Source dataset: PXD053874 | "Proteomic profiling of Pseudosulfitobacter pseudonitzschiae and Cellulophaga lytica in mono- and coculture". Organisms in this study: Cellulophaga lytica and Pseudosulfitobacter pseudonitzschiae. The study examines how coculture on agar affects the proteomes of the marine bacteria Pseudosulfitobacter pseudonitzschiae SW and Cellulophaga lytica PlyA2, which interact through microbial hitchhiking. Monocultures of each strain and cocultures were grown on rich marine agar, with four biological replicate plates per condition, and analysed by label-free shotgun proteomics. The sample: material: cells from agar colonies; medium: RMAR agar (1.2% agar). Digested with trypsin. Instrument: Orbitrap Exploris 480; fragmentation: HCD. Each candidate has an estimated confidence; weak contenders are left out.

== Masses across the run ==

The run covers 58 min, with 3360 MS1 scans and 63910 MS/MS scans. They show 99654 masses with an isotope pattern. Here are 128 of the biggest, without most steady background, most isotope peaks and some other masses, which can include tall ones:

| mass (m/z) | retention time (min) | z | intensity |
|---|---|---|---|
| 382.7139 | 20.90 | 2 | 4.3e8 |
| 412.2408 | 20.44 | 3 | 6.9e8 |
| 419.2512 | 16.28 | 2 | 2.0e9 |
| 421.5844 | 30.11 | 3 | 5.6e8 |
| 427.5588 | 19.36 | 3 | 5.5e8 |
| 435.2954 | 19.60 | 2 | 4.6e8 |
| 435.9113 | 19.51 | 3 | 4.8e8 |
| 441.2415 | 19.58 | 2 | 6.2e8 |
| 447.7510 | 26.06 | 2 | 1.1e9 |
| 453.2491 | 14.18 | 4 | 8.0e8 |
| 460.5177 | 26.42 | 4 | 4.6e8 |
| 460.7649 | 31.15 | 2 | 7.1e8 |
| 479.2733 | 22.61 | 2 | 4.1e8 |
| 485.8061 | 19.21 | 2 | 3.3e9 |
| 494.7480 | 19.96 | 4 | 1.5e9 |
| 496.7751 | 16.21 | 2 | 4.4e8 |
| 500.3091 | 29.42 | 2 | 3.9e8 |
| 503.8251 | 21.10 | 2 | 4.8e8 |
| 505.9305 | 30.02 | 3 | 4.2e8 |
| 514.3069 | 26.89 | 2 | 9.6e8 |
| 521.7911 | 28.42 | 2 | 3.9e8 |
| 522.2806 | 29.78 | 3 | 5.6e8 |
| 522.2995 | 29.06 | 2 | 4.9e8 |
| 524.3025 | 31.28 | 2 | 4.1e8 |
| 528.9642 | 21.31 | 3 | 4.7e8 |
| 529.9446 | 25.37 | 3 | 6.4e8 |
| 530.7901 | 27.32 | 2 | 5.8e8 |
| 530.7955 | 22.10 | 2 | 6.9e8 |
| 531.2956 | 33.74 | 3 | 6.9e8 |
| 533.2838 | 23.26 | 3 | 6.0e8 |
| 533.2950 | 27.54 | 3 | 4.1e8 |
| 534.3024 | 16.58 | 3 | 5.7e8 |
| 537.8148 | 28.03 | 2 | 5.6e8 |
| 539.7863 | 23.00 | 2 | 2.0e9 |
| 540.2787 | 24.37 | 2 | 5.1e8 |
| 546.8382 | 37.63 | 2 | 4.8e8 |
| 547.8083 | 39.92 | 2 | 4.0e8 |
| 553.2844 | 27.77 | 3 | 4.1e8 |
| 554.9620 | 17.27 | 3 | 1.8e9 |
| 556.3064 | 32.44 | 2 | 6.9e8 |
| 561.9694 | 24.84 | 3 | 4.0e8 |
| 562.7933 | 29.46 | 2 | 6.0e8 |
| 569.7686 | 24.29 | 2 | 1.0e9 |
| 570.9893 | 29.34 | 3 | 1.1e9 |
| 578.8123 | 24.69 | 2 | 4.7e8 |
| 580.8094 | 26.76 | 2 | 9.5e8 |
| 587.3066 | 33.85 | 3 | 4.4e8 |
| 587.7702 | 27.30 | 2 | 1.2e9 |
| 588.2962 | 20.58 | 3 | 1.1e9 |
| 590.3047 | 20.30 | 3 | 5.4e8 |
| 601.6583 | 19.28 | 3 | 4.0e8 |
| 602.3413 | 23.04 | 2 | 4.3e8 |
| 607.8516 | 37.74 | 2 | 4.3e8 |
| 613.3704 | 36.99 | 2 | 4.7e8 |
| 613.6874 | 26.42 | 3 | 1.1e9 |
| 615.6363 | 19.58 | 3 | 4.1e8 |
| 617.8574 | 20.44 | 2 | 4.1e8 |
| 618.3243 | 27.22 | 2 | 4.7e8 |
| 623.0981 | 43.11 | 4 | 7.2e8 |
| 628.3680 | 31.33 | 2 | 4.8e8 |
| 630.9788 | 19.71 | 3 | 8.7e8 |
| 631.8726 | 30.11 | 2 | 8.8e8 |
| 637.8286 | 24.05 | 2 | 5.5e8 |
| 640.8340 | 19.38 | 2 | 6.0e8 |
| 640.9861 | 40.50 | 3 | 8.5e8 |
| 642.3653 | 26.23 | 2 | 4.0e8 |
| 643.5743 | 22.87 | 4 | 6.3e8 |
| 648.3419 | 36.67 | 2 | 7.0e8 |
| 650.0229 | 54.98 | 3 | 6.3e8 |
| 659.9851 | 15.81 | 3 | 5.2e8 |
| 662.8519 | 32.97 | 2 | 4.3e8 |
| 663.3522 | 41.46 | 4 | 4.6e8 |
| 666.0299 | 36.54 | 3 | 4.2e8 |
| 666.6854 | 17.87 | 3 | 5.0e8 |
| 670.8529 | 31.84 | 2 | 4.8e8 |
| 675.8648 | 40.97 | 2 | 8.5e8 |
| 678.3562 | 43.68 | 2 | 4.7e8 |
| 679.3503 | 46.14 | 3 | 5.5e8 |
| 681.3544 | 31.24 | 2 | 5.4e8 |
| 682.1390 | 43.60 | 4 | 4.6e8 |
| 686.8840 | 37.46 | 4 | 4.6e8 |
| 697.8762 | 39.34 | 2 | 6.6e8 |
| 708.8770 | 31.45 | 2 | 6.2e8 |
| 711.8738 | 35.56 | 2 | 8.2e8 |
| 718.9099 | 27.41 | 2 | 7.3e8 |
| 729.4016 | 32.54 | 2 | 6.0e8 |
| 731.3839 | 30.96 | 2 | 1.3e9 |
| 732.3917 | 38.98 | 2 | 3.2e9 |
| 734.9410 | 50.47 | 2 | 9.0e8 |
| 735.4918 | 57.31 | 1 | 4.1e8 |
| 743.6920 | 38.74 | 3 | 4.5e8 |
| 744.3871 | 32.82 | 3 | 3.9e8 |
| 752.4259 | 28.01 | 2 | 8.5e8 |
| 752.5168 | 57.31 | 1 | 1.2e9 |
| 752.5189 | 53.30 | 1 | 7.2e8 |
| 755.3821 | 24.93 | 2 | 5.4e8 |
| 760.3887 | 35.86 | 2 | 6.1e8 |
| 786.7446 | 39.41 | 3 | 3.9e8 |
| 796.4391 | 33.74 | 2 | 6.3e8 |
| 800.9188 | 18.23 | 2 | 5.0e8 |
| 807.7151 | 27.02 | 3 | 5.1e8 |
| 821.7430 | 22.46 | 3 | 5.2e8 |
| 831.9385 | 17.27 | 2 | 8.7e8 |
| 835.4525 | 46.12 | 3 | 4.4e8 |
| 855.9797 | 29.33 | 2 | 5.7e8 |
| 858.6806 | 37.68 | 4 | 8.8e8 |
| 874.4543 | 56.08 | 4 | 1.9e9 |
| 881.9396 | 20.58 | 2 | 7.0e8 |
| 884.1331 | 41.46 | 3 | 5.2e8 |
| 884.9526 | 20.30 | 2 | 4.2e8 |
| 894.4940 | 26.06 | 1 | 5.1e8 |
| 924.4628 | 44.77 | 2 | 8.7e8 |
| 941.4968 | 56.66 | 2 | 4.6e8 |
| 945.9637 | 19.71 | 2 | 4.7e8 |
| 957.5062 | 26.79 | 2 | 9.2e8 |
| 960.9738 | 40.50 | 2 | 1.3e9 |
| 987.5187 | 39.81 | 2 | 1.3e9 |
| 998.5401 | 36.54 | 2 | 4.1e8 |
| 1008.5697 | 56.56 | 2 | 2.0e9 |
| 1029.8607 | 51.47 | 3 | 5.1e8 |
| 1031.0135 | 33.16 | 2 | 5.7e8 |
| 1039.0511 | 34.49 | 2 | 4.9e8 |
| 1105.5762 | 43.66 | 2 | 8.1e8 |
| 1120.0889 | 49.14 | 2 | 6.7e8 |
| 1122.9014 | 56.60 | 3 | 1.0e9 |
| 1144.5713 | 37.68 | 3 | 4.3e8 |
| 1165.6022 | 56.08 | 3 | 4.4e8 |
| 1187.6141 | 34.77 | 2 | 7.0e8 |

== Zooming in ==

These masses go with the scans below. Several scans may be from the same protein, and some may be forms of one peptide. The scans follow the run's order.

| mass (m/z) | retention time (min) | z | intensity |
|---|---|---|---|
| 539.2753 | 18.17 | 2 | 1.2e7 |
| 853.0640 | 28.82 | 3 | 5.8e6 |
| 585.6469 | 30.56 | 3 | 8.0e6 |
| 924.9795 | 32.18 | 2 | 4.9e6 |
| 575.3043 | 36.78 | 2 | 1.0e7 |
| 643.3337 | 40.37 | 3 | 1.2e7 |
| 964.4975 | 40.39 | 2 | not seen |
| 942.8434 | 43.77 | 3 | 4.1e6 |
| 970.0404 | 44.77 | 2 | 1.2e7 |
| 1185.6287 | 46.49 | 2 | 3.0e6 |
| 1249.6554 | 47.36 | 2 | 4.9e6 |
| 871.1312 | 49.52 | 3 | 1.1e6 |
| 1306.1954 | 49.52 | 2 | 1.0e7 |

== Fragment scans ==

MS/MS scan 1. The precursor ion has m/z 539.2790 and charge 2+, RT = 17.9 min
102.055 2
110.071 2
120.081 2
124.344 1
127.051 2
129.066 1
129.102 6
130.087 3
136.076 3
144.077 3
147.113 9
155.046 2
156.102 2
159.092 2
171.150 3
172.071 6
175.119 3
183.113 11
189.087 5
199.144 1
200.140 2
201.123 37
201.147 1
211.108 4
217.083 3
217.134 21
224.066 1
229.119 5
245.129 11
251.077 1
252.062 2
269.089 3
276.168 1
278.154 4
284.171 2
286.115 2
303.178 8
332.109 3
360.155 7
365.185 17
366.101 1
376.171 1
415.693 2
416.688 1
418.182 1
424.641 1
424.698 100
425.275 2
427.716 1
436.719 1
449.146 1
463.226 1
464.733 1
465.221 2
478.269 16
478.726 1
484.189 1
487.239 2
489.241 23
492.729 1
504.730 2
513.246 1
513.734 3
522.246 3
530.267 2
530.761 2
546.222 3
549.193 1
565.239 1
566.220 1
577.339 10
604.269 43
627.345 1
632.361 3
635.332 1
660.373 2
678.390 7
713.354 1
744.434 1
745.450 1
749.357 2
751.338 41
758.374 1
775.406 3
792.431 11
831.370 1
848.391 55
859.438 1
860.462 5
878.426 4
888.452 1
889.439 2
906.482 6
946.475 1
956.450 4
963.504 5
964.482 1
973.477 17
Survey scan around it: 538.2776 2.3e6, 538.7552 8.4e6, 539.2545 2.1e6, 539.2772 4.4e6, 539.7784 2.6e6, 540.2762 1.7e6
Top hit: NGNNTVLSMK (very likely, 90%)
Source protein: Membrane protein insertase YidC (yidC, F0RH16)
Annotated peaks: y1-H2O = 129.102, y1-NH3 = 130.087, a2 = 144.077, y1 = 147.113, b2-NH3 = 155.046, b2 = 172.071, b3-NH3 = 269.089, y2 = 278.154, b3 = 286.115, y3 = 365.185, y4 = 478.269, precursor-H2O^2 = 530.267, precursor-NH3^2 = 530.761, y5 = 577.339, y6-H2O = 660.373, y6 = 678.390, b7 = 713.354, y7-NH3 = 775.406, y7 = 792.431, y8-H2O = 888.452, y8-NH3 = 889.439, y8 = 906.482, y9-NH3 = 946.475, y9 = 963.504

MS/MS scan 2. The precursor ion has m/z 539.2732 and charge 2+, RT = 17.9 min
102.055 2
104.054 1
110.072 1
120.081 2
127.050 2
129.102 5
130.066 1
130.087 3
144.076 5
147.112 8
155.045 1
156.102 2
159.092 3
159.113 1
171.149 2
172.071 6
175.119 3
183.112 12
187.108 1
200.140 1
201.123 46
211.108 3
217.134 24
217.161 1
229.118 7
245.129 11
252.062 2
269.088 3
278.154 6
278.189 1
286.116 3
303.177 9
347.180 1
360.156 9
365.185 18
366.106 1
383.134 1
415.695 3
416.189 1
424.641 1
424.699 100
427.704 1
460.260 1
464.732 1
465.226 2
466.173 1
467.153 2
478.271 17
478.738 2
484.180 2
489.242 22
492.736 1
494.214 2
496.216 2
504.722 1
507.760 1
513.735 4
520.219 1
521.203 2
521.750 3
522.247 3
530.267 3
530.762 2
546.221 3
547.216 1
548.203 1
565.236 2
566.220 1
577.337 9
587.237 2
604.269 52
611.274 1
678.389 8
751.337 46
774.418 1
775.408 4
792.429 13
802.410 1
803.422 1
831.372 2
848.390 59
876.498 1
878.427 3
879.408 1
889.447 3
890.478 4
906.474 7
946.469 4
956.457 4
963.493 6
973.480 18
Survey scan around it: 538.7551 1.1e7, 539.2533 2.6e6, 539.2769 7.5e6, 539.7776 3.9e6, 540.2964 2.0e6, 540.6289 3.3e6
The same precursor as scan 1 and at about the same time. Shared peaks include that scan's y2, y3, y4, y5, y6, y7, y8 and y9.
Top hit: NGNNTVLSMK (near certain, 99%)
Source protein: Membrane protein insertase YidC (yidC, F0RH16)
Annotated peaks: Imm-M = 104.054, y1-H2O = 129.102, y1-NH3 = 130.087, a2 = 144.076, y1 = 147.112, b2-NH3 = 155.045, b2 = 172.071, b3-NH3 = 269.088, y2 = 278.154, b3 = 286.116, y3-H2O = 347.180, y3 = 365.185, b4-NH3 = 383.134, y4-H2O = 460.260, y4 = 478.271, b5-NH3 = 484.180, precursor-H2O^2 = 530.267, precursor-NH3^2 = 530.762, y5 = 577.337, y6 = 678.389, y7-H2O = 774.418, y7-NH3 = 775.408, y7 = 792.429, y8-NH3 = 889.447, y8 = 906.474, y9-NH3 = 946.469, y9 = 963.493
Probably mixed in: EVPFDGEQR (2+, m/z 538.75): y1 = 175.119, b2 = 229.118, y2 = 303.177, y4 = 489.242, y5 = 604.269, y6 = 751.337, y7 = 848.390

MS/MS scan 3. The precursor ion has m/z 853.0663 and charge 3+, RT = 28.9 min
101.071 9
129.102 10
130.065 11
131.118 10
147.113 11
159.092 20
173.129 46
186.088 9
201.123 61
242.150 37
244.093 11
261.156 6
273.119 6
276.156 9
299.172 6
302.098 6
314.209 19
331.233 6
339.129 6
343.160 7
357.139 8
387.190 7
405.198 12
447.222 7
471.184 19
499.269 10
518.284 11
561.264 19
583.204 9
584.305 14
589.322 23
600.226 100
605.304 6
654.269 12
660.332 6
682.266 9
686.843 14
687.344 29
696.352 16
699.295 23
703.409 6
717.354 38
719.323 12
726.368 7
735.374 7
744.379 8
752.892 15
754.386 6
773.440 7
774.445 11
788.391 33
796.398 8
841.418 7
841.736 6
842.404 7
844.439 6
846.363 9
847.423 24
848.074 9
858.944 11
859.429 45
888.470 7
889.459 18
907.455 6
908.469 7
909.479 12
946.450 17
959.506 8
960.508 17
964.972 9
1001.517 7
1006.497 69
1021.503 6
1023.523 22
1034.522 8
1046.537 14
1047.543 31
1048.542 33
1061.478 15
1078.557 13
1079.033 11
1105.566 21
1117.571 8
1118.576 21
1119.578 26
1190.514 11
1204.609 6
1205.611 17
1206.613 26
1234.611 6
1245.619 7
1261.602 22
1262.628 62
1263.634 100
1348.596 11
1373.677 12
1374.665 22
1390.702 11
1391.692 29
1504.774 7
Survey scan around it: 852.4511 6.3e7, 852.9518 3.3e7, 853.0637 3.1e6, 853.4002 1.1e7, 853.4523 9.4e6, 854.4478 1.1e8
Top hit: ENRVPEALNWSAEDGGIENEEAK (near certain, 98%)
Source protein: Gliding motility-associated protein GldC (Celly_2007, F0RDR8)
Annotated peaks: y1-H2O = 129.102, y1 = 147.113, Imm-W = 159.092, y2-NH3 = 201.123, b2 = 244.093, b4 = 499.269, b10^2 = 605.304, y6 = 719.323, b7 = 796.398, b8 = 909.479, y9 = 946.450, b9-NH3 = 1006.497, b9 = 1023.523, y10 = 1061.478, y11 = 1190.514, y13 = 1348.596

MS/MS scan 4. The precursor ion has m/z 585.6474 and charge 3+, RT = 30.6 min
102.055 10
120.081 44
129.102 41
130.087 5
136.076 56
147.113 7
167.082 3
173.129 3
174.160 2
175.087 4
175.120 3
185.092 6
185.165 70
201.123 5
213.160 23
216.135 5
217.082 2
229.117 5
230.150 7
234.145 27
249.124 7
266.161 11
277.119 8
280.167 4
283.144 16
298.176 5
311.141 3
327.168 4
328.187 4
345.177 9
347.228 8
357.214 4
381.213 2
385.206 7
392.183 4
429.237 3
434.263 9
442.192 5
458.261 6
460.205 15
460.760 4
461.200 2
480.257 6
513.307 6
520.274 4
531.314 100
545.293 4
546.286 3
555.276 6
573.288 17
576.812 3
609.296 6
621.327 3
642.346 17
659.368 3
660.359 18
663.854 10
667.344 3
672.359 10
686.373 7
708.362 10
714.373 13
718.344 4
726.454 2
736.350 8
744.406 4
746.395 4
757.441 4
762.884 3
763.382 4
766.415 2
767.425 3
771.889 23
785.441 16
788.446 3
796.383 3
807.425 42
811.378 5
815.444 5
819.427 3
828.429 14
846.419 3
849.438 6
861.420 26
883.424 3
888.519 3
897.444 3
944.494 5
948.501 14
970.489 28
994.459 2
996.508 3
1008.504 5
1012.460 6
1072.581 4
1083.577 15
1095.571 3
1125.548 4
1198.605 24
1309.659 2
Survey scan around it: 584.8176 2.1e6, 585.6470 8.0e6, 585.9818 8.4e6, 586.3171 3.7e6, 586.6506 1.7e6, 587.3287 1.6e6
Top hit: VLDTKDLYFEPSISK (near certain, 99%)
Source protein: Membrane protein insertase YidC (yidC, F0RH16)
Annotated peaks: Imm-E = 102.055, Imm-F = 120.081, y1-H2O = 129.102, y1-NH3 = 130.087, Imm-Y = 136.076, y1 = 147.113, PS-H2O internal = 167.082, SI-CO internal = 173.129, PS internal = 185.092, a2 = 185.165, SI internal = 201.123, b2 = 213.160, y2-H2O = 216.135, DT internal = 217.082, LD internal = 229.117, TK internal = 230.150, y2 = 234.145, FE-CO internal = 249.124, y5^2 = 266.161, FE internal = 277.119, PSI-H2O internal = 280.167, YF-CO internal = 283.144, PSI internal = 298.176, YF internal = 311.141, DTK-H2O internal = 327.168, b3 = 328.187, DTK internal = 345.177, y3 = 347.228, KDL internal = 357.214, PSIS internal = 385.206, DLY internal = 392.183, b4 = 429.237, y4 = 434.263, LDTK internal = 458.261, DTKD internal = 460.205, FEPS internal = 461.200, y5-H2O = 513.307, KDLY internal = 520.274, y5 = 531.314, y6-H2O = 642.346, y6 = 660.359, y11^2 = 663.854, b6 = 672.359, y12^2 = 714.373, y13-H2O^2 = 762.884, y13-NH3^2 = 763.382, b7-H2O = 767.425, y13^2 = 771.889, b7 = 785.441, y7 = 807.425, y14-H2O^2 = 819.427, y14^2 = 828.429, b8 = 948.501, y8 = 970.489, y9 = 1083.577, b9 = 1095.571, y10 = 1198.605, y11-NH3 = 1309.659

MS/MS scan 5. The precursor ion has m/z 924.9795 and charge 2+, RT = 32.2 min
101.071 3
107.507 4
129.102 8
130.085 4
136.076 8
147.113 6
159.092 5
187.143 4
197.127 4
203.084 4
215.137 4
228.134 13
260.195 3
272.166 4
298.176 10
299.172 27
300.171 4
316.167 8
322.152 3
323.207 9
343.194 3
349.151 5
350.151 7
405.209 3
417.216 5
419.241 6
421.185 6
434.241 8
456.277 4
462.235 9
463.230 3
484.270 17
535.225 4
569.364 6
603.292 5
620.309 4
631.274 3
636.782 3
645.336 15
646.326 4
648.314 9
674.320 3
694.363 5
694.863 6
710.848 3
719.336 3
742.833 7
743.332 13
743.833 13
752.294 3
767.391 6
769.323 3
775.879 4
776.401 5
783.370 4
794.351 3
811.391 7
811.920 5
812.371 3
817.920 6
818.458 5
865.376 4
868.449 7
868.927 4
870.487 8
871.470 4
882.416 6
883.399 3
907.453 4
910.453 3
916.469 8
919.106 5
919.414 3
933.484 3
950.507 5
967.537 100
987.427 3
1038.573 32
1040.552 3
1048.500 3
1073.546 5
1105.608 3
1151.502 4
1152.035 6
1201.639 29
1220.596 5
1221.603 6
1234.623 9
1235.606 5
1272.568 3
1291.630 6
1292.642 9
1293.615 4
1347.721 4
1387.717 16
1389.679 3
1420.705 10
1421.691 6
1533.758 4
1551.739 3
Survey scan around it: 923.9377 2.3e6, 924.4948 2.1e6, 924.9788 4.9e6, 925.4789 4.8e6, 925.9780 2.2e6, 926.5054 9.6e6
Top hit: AMLLSVWDSKNQESLK (very likely, 90%)
Source protein: Gliding motility-associated protein GldC (Celly_2007, F0RDR8)
Annotated peaks: Imm-Q = 101.071, y1-H2O = 129.102, y1-NH3 = 130.085, y1 = 147.113, Imm-W = 159.092, b2 = 203.084, y2 = 260.195, b3 = 316.167, y12^2 = 710.848, y13^2 = 767.391, b8 = 916.469, y8 = 933.484, y10 = 1234.623, y12 = 1420.705, y13 = 1533.758

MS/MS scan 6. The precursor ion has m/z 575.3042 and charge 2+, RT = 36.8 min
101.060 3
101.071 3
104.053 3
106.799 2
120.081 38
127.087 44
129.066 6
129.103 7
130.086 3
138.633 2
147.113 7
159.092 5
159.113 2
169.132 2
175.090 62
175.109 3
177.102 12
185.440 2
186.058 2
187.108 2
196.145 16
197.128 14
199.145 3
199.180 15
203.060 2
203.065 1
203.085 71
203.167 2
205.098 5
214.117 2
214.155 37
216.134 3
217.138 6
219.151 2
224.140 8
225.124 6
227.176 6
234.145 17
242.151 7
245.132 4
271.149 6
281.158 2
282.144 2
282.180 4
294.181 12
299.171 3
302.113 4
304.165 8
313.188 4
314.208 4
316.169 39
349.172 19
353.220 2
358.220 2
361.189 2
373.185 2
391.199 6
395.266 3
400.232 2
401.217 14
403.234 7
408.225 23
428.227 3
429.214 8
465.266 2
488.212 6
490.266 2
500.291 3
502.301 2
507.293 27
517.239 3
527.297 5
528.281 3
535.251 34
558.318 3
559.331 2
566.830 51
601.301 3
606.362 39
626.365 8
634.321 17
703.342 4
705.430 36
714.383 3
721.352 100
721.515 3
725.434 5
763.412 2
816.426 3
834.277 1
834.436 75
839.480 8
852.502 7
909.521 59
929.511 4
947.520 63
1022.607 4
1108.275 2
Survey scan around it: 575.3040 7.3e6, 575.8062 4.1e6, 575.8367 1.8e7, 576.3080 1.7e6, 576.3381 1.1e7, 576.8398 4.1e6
Compared with scan 5, this peptide measures about 699.35 Da lighter. Recurring here: that scan's b2, b3 and y1. Shifted by that mass: scan 5's y12 to 721.352 (y6 here).
Top hit: AMLLSVWDSK (near certain, 99%)
Source protein: Gliding motility-associated protein GldC (Celly_2007, F0RDR8)
Annotated peaks: Imm-M = 104.053, y1-H2O = 129.103, y1-NH3 = 130.086, y1 = 147.113, Imm-W = 159.092, SV-CO internal = 159.113, a2 = 175.090, SV internal = 187.108, LL-CO internal = 199.180, DS internal = 203.065, b2 = 203.085, y2-H2O = 216.134, ML-CO internal = 217.138, LL internal = 227.176, y2 = 234.145, ML internal = 245.132, WD internal = 302.113, LLS internal = 314.208, b3 = 316.169, y3 = 349.172, SVW internal = 373.185, SVWD internal = 488.212, y4-H2O = 517.239, y4 = 535.251, y5 = 634.321, y6-H2O = 703.342, y6 = 721.352, y7-H2O = 816.426, y7 = 834.436, y8-H2O = 929.511, y8 = 947.520
Probably mixed in: QIGFVVVNFK (2+, m/z 575.84): b2 = 242.151, y2 = 294.181, b3 = 299.171, y3 = 408.225, y4 = 507.293, y5 = 606.362, y6 = 705.430, y7 = 852.502, y8 = 909.521, y9 = 1022.607

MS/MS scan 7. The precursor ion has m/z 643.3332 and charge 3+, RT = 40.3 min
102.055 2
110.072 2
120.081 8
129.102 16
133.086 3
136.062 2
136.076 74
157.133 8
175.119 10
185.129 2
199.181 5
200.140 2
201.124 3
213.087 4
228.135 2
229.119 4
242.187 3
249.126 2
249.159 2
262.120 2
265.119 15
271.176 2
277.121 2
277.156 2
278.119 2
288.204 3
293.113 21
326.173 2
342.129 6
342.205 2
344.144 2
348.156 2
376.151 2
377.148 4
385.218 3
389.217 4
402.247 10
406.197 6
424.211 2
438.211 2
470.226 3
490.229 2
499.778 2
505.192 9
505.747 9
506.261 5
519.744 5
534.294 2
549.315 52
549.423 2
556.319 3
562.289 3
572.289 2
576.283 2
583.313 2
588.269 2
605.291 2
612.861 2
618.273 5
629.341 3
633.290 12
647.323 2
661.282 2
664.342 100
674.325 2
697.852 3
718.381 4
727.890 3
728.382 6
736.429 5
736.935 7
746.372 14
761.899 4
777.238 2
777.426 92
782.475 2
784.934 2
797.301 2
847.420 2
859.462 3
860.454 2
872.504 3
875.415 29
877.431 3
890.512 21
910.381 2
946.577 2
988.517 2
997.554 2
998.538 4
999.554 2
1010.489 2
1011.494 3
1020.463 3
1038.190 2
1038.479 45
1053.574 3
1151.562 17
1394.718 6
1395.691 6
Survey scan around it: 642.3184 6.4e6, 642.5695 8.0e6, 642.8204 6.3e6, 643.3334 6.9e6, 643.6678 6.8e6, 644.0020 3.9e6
Top hit: YEIKPDEYLLDFNIR (near certain, 99%)
Source protein: Membrane protein insertase YidC (yidC, F0RH16)
Annotated peaks: Imm-E = 102.055, Imm-F = 120.081, Imm-Y = 136.076, y1 = 175.119, NI-CO internal = 200.140, LD-CO internal = 201.124, PD internal = 213.087, NI internal = 228.135, LD internal = 229.119, IK internal = 242.187, YL-CO internal = 249.159, FN internal = 262.120, a2 = 265.119, y2-NH3 = 271.176, YL internal = 277.156, y2 = 288.204, b2 = 293.113, PDE internal = 342.129, LLD internal = 342.205, DFN internal = 377.148, y3-NH3 = 385.218, y6^2 = 389.217, y3 = 402.247, b3 = 406.197, b7^2 = 438.211, KPDE internal = 470.226, LDFN internal = 490.229, PDEY internal = 505.192, b8^2 = 519.744, b4 = 534.294, y4 = 549.315, b9^2 = 576.283, PDEYL internal = 618.273, y5 = 664.342, y11^2 = 697.852, a6 = 718.381, b6 = 746.372, y12^2 = 761.899, y6 = 777.426, a7 = 847.420, y7-H2O = 872.504, b7 = 875.415, b14^2 = 877.431, y7 = 890.512, a8 = 1010.489, b8-H2O = 1020.463, b8 = 1038.479, y8 = 1053.574, b9 = 1151.562

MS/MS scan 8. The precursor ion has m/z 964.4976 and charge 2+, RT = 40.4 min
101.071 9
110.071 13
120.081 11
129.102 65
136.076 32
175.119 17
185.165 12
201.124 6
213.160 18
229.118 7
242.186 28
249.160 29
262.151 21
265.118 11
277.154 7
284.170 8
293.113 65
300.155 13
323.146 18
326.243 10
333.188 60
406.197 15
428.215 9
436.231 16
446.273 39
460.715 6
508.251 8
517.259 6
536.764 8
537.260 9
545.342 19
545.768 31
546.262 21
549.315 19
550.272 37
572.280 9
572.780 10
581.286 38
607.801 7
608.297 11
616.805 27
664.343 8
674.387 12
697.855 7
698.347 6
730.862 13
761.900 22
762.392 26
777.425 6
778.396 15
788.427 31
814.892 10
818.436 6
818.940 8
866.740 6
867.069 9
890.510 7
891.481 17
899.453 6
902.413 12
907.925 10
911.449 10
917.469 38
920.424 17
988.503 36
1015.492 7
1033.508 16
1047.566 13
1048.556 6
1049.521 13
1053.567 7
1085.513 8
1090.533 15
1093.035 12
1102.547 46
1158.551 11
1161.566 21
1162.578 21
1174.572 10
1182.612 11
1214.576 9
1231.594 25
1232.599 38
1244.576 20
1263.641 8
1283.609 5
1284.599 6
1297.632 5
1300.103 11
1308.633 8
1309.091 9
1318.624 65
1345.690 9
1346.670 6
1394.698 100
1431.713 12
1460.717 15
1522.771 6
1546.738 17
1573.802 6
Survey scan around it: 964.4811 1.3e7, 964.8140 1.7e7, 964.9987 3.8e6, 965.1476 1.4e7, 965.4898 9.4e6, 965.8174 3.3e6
The same neutral mass as scan 7, at another charge and at about the same time. The peaks in common include scan 7's y1, y4, y5, y6, y7, y8, y11^2 and y12^2.
Top hit: YEIKPDEYLLDFNIR (near certain, 99%)
Source protein: Membrane protein insertase YidC (yidC, F0RH16)
Annotated peaks: Imm-F = 120.081, Imm-Y = 136.076, y1 = 175.119, a2 = 265.118, b2 = 293.113, b3 = 406.197, b4-NH3 = 517.259, y4 = 549.315, y5 = 664.343, y11^2 = 697.855, y12^2 = 761.900, y6 = 777.425, y13^2 = 818.436, y13^2 13C = 818.940, y7 = 890.510, y8 = 1053.567, y9 = 1182.612, y10 = 1297.632, y11 = 1394.698
Probably mixed in: ANHINPDGTLGAALDISENAENEVIASR (3+, m/z 964.48): y2 = 262.151, b3 = 323.146, y3 = 333.188, b4 = 436.231, y4 = 446.273, y5 = 545.342, b5 = 550.272, y6 = 674.387, y7 = 788.427, y8 = 917.469, b9 = 920.424, y9 = 988.503, b10 = 1033.508, b11 = 1090.533, y10 = 1102.547, b12 = 1161.566, y11 = 1231.594, b13 = 1232.599, y12 = 1318.624, b14 = 1345.690, y13 = 1431.713, b15 = 1460.717, y14 = 1546.738, b16 = 1573.802

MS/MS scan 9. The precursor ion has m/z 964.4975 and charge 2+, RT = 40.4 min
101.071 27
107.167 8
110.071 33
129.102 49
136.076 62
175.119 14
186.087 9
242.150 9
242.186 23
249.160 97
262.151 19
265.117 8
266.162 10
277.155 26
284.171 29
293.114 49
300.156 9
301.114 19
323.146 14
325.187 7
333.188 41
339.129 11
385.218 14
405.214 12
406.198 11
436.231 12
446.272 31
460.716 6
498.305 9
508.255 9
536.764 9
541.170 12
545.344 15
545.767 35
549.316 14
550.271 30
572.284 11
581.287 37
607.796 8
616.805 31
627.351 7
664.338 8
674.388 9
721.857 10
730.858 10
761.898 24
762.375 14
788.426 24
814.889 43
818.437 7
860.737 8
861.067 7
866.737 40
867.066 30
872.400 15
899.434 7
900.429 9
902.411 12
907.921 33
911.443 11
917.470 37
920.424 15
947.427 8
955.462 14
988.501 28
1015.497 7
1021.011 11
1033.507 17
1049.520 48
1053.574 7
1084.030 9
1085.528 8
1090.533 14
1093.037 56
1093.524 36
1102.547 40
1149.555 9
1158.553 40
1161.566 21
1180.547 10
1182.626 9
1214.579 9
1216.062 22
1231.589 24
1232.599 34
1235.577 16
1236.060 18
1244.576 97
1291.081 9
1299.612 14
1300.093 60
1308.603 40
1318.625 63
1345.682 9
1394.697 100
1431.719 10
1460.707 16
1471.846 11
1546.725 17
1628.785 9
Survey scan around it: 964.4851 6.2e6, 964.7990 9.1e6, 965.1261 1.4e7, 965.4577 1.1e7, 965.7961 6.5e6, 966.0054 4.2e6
Same precursor as scan 8 and at about the same time. Shared peaks include that scan's y1, y4, y5, y8, y9, y11, y12^2 and y13^2.
Top hit: YEIKPDEYLLDFNIR (very likely, 90%)
Source protein: Membrane protein insertase YidC (yidC, F0RH16)
Annotated peaks: Imm-Y = 136.076, y1 = 175.119, a2 = 265.117, b2 = 293.114, y3-NH3 = 385.218, b3 = 406.198, y4 = 549.316, y5 = 664.338, y12^2 = 761.898, y13^2 = 818.437, y8 = 1053.574, y9 = 1182.626, y11 = 1394.697
Probably mixed in: ANHINPDGTLGAALDISENAENEVIASR (3+, m/z 964.48): b2 = 186.087, y2 = 262.151, b3 = 323.146, y3 = 333.188, b4 = 436.231, y4 = 446.272, y5 = 545.344, b5 = 550.271, y6 = 674.388, y7 = 788.426, y8 = 917.470, b9 = 920.424, y9 = 988.501, b10 = 1033.507, b11 = 1090.533, y10 = 1102.547, b12 = 1161.566, y11 = 1231.589, b13 = 1232.599, y12 = 1318.625, b14 = 1345.682, b15 = 1460.707

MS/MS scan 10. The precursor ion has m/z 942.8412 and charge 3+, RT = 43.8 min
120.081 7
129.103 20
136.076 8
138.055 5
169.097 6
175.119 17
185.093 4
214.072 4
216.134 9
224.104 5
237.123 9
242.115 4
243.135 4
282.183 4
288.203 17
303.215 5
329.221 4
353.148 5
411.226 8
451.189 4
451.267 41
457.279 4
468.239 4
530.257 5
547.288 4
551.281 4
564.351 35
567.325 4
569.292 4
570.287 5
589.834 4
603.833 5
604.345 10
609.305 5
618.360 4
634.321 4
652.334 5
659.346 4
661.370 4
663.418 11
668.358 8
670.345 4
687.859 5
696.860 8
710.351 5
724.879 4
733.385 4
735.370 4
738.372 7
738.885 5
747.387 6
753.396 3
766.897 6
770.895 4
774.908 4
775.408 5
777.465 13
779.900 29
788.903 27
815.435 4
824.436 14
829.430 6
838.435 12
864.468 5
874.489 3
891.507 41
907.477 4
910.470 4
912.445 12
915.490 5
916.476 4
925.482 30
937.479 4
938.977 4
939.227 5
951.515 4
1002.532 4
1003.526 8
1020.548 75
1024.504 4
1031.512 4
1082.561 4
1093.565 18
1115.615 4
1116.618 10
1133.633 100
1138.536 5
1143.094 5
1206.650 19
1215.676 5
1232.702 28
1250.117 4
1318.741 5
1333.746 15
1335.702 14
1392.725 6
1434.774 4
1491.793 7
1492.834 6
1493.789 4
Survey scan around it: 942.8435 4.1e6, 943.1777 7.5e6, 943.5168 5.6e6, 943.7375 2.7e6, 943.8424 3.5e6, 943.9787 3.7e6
Top hit: SKIGAFGYTPALEGTTVLENNVLYLR (near certain, 99%)
Source protein: Membrane protein insertase YidC (yidC, F0RH16)
Annotated peaks: Imm-F = 120.081, Imm-Y = 136.076, PA internal = 169.097, y1 = 175.119, b2 = 216.134, LE internal = 243.135, PAL internal = 282.183, y2 = 288.203, b3 = 329.221, PALE internal = 411.226, y3 = 451.267, b5 = 457.279, b11^2 = 547.288, y4 = 564.351, y9^2 = 567.325, PALEGT internal = 569.292, b12^2 = 603.833, b6 = 604.345, b13-H2O^2 = 659.346, b7 = 661.370, y5 = 663.418, b13^2 = 668.358, b14-H2O^2 = 687.859, b14^2 = 696.860, b15-H2O^2 = 738.372, b15-NH3^2 = 738.885, b15^2 = 747.387, y6 = 777.465, b16-H2O^2 = 788.903, b8 = 824.436, b17-H2O^2 = 838.435, y7-NH3 = 874.489, y7 = 891.507, b9-H2O = 907.477, b9 = 925.482, y17^2 = 951.515, y8-H2O = 1002.532, y8-NH3 = 1003.526, y8 = 1020.548, b21^2 = 1082.561, b11 = 1093.565, y9-H2O = 1115.615, y9-NH3 = 1116.618, y9 = 1133.633, b12 = 1206.650, y10-NH3 = 1215.676, y10 = 1232.702, y11 = 1333.746, b13 = 1335.702, b14 = 1392.725, y12 = 1434.774, y13 = 1491.793, b15 = 1493.789

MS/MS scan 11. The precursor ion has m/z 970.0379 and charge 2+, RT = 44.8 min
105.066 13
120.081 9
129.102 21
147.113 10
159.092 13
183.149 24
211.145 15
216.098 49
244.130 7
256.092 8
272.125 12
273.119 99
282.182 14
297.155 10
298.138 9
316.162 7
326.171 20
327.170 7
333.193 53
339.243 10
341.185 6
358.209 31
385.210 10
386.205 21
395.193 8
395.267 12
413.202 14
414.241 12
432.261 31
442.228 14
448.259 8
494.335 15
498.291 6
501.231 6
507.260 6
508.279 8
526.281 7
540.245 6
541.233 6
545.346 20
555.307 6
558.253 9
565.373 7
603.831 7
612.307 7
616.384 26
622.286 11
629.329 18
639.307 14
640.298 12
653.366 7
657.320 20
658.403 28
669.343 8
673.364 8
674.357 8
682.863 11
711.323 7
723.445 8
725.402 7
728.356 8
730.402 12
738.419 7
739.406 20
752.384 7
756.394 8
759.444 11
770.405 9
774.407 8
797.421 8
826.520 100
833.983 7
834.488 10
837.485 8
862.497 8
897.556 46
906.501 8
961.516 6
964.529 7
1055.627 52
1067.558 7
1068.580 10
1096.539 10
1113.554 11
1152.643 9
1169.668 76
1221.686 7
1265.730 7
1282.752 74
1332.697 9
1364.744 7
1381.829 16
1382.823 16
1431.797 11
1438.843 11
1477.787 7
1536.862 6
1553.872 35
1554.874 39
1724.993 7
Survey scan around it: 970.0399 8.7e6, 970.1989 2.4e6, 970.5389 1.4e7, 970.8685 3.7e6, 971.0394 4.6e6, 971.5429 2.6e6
Top hit: SQGLN[+0.9840]GVLNSAAPIALVWK (near certain, 99%)
Source protein: Membrane protein insertase YidC (yidC, F0RH16)
Annotated peaks: y1-H2O = 129.102, y1 = 147.113, Imm-W = 159.092, PI-CO internal = 183.149, PI internal = 211.145, b2 = 216.098, b3-NH3 = 256.092, N[+0.9840]GV internal = 272.125, b3 = 273.119, API internal = 282.182, y2-NH3 = 316.162, y2 = 333.193, a4 = 358.209, LN[+0.9840]GV internal = 385.210, b4 = 386.205, PIAL internal = 395.267, y3 = 432.261, PIALV internal = 494.335, b5 = 501.231, b6-H2O = 540.245, y4 = 545.346, b6 = 558.253, y5 = 616.384, a7 = 629.329, b7-H2O = 639.307, b7-NH3 = 640.298, b7 = 657.320, b8 = 770.405, y7 = 826.520, y16^2 = 833.983, y16^2 13C = 834.488, y17^2 = 862.497, y8 = 897.556, precursor-NH3^2 = 961.516, y10 = 1055.627, b12-NH3 = 1096.539, b12 = 1113.554, y11-NH3 = 1152.643, y11 = 1169.668, y12-NH3 = 1265.730, y12 = 1282.752, y13 = 1381.829, y13 13C = 1382.823, y14 = 1438.843, y15 = 1553.872, y15 13C = 1554.874

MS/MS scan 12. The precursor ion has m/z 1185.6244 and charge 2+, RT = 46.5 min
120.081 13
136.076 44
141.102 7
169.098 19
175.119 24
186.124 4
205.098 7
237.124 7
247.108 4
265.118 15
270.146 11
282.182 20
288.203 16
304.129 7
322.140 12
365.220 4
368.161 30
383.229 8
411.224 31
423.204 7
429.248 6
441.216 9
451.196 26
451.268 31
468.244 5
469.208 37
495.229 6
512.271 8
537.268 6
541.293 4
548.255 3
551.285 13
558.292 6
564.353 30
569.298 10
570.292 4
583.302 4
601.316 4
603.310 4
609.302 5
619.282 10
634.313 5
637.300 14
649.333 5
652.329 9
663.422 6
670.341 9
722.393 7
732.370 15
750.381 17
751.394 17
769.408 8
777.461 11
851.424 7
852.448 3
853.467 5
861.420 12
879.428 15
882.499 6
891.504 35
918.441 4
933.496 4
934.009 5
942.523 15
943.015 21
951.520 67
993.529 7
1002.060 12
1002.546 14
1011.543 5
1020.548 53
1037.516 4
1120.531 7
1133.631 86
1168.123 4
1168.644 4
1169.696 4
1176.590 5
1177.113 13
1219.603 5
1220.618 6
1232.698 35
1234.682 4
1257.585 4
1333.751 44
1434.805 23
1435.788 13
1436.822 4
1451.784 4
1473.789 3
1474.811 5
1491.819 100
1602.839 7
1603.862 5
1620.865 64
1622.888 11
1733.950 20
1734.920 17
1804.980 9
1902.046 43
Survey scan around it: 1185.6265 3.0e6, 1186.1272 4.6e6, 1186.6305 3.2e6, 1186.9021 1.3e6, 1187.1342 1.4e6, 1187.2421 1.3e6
Relative to scan 10, this peptide measures about 456.27 Da lighter. Shared peaks include scan 10's y7, y8, y9, y10, y11, y12, y13 and y17^2. Moved by the same mass: scan 10's b7 to 205.098 (b2 here), b8 to 368.161 (b3 here), b9 to 469.208 (b4 here), b11 to 637.300 (b6 here), b12 to 750.381 (b7 here).
Top hit: FGYTPALEGTTVLENNVLYLR (near certain, 99%)
Source protein: Membrane protein insertase YidC (yidC, F0RH16)
Annotated peaks: Imm-F = 120.081, Imm-Y = 136.076, PA-CO internal = 141.102, PA internal = 169.098, y1 = 175.119, b2 = 205.098, YT-CO internal = 237.124, YT-H2O internal = 247.108, YT internal = 265.118, TPA internal = 270.146, PAL internal = 282.182, y2 = 288.203, GYT-H2O internal = 304.129, GYT internal = 322.140, b3 = 368.161, TPAL internal = 383.229, PALE internal = 411.224, a4 = 441.216, b4-H2O = 451.196, y3 = 451.268, PALEG internal = 468.244, b4 = 469.208, b5-H2O = 548.255, y4 = 564.353, PALEGT internal = 569.298, a6 = 609.302, b6-H2O = 619.282, b6 = 637.300, y5 = 663.422, a7 = 722.393, b7-H2O = 732.370, b7 = 750.381, y6 = 777.461, b8-H2O = 861.420, b8 = 879.428, y7 = 891.504, b9-H2O = 918.441, y17-H2O^2 = 942.523, y17-NH3^2 = 943.015, y17^2 = 951.520, y18-NH3^2 = 993.529, y8-H2O = 1002.546, y8 = 1020.548, b11-H2O = 1120.531, y9 = 1133.631, precursor-NH3^2 = 1177.113, b12-H2O = 1219.603, y10 = 1232.698, y11 = 1333.751, y12 = 1434.805, y13-NH3 = 1474.811, y13 = 1491.819, y14-H2O = 1602.839, y14 = 1620.865, y15 = 1733.950, y16 = 1804.980, y17 = 1902.046

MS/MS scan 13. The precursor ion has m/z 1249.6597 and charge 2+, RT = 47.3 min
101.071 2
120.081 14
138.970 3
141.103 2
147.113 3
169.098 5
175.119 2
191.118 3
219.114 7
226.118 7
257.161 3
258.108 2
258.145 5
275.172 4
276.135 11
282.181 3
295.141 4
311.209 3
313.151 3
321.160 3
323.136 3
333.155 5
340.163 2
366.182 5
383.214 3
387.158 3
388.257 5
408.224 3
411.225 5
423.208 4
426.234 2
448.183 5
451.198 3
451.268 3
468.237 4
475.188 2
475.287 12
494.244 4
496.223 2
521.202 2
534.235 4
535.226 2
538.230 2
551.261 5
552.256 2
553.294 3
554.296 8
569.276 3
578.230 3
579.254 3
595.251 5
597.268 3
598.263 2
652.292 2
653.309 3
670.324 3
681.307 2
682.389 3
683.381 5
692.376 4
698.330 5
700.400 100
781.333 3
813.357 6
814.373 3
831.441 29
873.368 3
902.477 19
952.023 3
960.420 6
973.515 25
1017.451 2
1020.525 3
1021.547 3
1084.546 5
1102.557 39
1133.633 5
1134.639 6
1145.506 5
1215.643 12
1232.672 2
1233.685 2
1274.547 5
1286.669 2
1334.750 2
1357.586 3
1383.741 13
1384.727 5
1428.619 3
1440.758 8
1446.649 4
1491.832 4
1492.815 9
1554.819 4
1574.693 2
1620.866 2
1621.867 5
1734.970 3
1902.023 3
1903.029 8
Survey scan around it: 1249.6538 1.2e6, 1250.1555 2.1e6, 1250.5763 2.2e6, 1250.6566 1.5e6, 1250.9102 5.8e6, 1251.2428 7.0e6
Relative to scan 12, this peptide measures about 128.07 Da heavier. Shared peaks include scan 12's y1, y3, y9, y13, y14 and y17. Moved by the same mass: that scan's b3 to 496.223 (b5 here), b4 to 597.268 (b6 here).
Top hit: GAFGYTPALEGTTVLENNVLYLR (likely, 70%)
Source protein: Membrane protein insertase YidC (yidC, F0RH16), if the peptide is right
Annotated peaks: a2 = 101.071, Imm-F = 120.081, y1 = 175.119, b3 = 276.135, b4 = 333.155, y3 = 451.268, b5 = 496.223, a6 = 569.276, b6-H2O = 579.254, b6 = 597.268, y9 = 1133.633, y9 13C = 1134.639, y13 = 1491.832, y14 = 1620.866, y14 13C = 1621.867, y17 = 1902.023

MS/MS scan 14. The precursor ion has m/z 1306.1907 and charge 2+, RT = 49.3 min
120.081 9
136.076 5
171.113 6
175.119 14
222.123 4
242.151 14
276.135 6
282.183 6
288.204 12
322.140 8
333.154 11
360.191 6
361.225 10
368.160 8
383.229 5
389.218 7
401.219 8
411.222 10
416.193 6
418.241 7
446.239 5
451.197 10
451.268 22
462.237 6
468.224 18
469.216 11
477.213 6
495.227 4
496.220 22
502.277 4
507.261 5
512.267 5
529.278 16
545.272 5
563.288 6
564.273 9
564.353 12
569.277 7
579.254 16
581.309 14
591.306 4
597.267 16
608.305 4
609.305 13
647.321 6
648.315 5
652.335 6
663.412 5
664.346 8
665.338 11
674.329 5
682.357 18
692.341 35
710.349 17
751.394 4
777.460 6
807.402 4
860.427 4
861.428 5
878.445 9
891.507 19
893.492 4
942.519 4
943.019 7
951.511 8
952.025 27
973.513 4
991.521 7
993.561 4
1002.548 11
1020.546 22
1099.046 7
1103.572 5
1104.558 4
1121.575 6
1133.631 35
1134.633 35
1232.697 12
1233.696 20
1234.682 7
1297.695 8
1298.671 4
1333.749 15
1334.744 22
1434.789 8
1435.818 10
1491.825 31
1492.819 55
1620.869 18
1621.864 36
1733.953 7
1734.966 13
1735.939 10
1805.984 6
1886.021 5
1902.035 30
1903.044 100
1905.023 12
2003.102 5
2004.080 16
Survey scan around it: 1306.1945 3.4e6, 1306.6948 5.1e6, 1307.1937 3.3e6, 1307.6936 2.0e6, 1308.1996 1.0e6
Against scan 10, this peptide measures about 215.13 Da lighter. The peaks in common include scan 10's y7, y8, y9, y10, y11, y12, y13 and y17^2. Shifted by that mass: that scan's b5 to 242.151 (b3 here), b6 to 389.218 (b4 here), b7 to 446.239 (b5 here), b8 to 609.305 (b6 here), b9 to 710.349 (b7 here).
Top hit: IGAFGYTPALEGTTVLENNVLYLR (near certain, 99%)
Source protein: Membrane protein insertase YidC (yidC, F0RH16)
Annotated peaks: Imm-F = 120.081, Imm-Y = 136.076, b2 = 171.113, y1 = 175.119, b3 = 242.151, GAF internal = 276.135, PAL internal = 282.183, y2 = 288.204, GYT internal = 322.140, GAFG internal = 333.154, a4 = 361.225, FGY internal = 368.160, TPAL internal = 383.229, b4 = 389.218, PALE internal = 411.222, b5 = 446.239, y3 = 451.268, y4 = 564.353, a6 = 581.309, b6 = 609.305, y5 = 663.412, a7 = 682.357, b7-H2O = 692.341, b7 = 710.349, y6 = 777.460, b8 = 807.402, b9-H2O = 860.427, b9 = 878.445, y7 = 891.507, y17-H2O^2 = 942.519, y17-NH3^2 = 943.019, y17^2 = 951.511, b10-H2O = 973.513, b10 = 991.521, y8-H2O = 1002.548, y8 = 1020.546, y20-NH3^2 = 1103.572, y9 = 1133.631, y9 13C = 1134.633, y10 = 1232.697, precursor-NH3^2 = 1297.695, y11 = 1333.749, y11 13C = 1334.744, y12 = 1434.789, y13 = 1491.825, y13 13C = 1492.819, y14 = 1620.869, y14 13C = 1621.864, y15 = 1733.953, y15 13C = 1734.966, y17 = 1902.035, y18 = 2003.102

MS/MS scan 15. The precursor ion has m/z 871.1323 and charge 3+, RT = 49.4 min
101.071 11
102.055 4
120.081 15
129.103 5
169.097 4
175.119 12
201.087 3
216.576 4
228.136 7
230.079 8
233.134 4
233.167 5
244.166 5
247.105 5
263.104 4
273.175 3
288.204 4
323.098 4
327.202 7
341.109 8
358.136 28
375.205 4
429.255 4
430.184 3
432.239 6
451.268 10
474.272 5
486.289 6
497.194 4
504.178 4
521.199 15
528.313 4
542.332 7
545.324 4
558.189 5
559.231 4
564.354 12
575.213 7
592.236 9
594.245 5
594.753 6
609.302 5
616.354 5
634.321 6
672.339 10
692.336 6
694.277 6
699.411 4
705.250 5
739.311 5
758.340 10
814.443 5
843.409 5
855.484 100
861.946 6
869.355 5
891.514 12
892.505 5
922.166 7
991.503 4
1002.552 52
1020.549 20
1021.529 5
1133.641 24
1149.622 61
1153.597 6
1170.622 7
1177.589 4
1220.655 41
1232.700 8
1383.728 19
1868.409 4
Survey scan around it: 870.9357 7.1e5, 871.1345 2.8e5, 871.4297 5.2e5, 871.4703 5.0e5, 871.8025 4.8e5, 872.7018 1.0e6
The same neutral mass as scan 14, in a different charge state and at about the same time. Shared peaks include that scan's y1, y2, y3, y4, y7, y8, y9 and y10.
Top hit: IGAFGYTPALEGTTVLENNVLYLR (very likely, 90%)
Source protein: Membrane protein insertase YidC (yidC, F0RH16)
Annotated peaks: Imm-E = 102.055, Imm-F = 120.081, y1 = 175.119, y2 = 288.204, NVL internal = 327.202, y3 = 451.268, y4 = 564.354, b6 = 609.302, b7-H2O = 692.336, y7 = 891.514, y8-H2O = 1002.552, y8 = 1020.549, y9 = 1133.641, b12 = 1177.589, y10 = 1232.700
Probably mixed in: DNQYAFFPAAALAWR (2+, m/z 870.93): b2 = 230.079, b3 = 358.136, y3 = 432.239, b4 = 521.199, y4 = 545.324, b5 = 592.236, y5 = 616.354, b6 = 739.311, y8 = 855.484, y10 = 1149.622, y11 = 1220.655, y12 = 1383.728

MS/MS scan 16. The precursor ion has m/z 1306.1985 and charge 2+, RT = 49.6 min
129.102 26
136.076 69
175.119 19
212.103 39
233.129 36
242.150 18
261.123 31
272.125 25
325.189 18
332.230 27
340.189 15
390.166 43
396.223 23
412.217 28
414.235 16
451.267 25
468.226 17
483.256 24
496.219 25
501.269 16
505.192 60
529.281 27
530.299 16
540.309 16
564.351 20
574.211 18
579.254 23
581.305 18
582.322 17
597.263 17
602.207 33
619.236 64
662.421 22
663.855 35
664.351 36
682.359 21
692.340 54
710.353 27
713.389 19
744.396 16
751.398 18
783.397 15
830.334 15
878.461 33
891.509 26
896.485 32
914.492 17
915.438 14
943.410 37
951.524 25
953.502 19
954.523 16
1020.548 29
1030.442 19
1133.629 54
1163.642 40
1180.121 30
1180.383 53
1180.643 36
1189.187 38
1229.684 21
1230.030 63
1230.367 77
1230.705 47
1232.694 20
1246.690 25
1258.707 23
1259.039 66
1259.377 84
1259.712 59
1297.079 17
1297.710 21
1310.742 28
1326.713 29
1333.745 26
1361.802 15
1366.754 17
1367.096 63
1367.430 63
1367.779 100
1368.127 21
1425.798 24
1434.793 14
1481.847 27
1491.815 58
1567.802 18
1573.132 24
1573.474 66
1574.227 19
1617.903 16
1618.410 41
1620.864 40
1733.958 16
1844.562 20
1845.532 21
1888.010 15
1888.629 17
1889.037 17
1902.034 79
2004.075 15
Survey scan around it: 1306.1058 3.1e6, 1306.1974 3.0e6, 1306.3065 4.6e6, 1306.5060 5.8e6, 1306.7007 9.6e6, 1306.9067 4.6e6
The same neutral mass as scan 15, at another charge and at about the same time. Recurring here: that scan's y1, y3, y4, y7, y8, y9 and y10.
Top hit: IGAFGYTPALEGTTVLENNVLYLR (near certain, 99%)
Source protein: Membrane protein insertase YidC (yidC, F0RH16)
Annotated peaks: Imm-Y = 136.076, y1 = 175.119, b3 = 242.150, y3 = 451.267, y4 = 564.351, a7 = 682.359, b7-H2O = 692.340, b7 = 710.353, y7 = 891.509, y17^2 = 951.524, y8 = 1020.548, y9 = 1133.629, y10 = 1232.694, y11 = 1333.745, y12 = 1434.793, y13 = 1491.815, y14 = 1620.864, y15 = 1733.958, y17 = 1902.034

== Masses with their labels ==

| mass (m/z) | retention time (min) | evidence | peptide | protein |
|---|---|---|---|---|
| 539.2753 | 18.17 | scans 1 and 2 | NGNNTVLSMK | yidC |
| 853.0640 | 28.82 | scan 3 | ENRVPEALNWSAEDGGIENEEAK | Gliding motility-associated protein GldC (F0RDR8) |
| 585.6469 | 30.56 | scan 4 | VLDTKDLYFEPSISK | yidC |
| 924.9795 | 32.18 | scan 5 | AMLLSVWDSKNQESLK | Gliding motility-associated protein GldC (F0RDR8) |
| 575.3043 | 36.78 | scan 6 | AMLLSVWDSK | Gliding motility-associated protein GldC (F0RDR8) |
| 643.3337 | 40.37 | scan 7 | YEIKPDEYLLDFNIR | yidC |
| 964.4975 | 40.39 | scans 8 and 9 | YEIKPDEYLLDFNIR | yidC |
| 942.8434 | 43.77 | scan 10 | SKIGAFGYTPALEGTTVLENNVLYLR | yidC |
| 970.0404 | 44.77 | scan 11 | SQGLN[+0.9840]GVLNSAAPIALVWK | yidC |
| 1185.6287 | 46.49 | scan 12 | FGYTPALEGTTVLENNVLYLR | yidC |
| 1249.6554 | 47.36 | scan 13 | GAFGYTPALEGTTVLENNVLYLR (uncertain) | yidC, if the peptide is right |
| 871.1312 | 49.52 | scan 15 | IGAFGYTPALEGTTVLENNVLYLR | yidC |
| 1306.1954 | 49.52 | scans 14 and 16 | IGAFGYTPALEGTTVLENNVLYLR | yidC |

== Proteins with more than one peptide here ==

- Scans 1, 2, 4, 7, 8, 9, 10, 11, 12, 14, 15 and 16: 7 peptides of Membrane protein insertase YidC (yidC, F0RH16). These scans cover residues 78-103, 148-172 and 185-218 of its 615 residues. Scan 13 may belong here too.
- Scans 3, 5 and 6: 3 peptides of Gliding motility-associated protein GldC (Celly_2007, F0RDR8). These scans cover residues 17-55 of its 112 residues.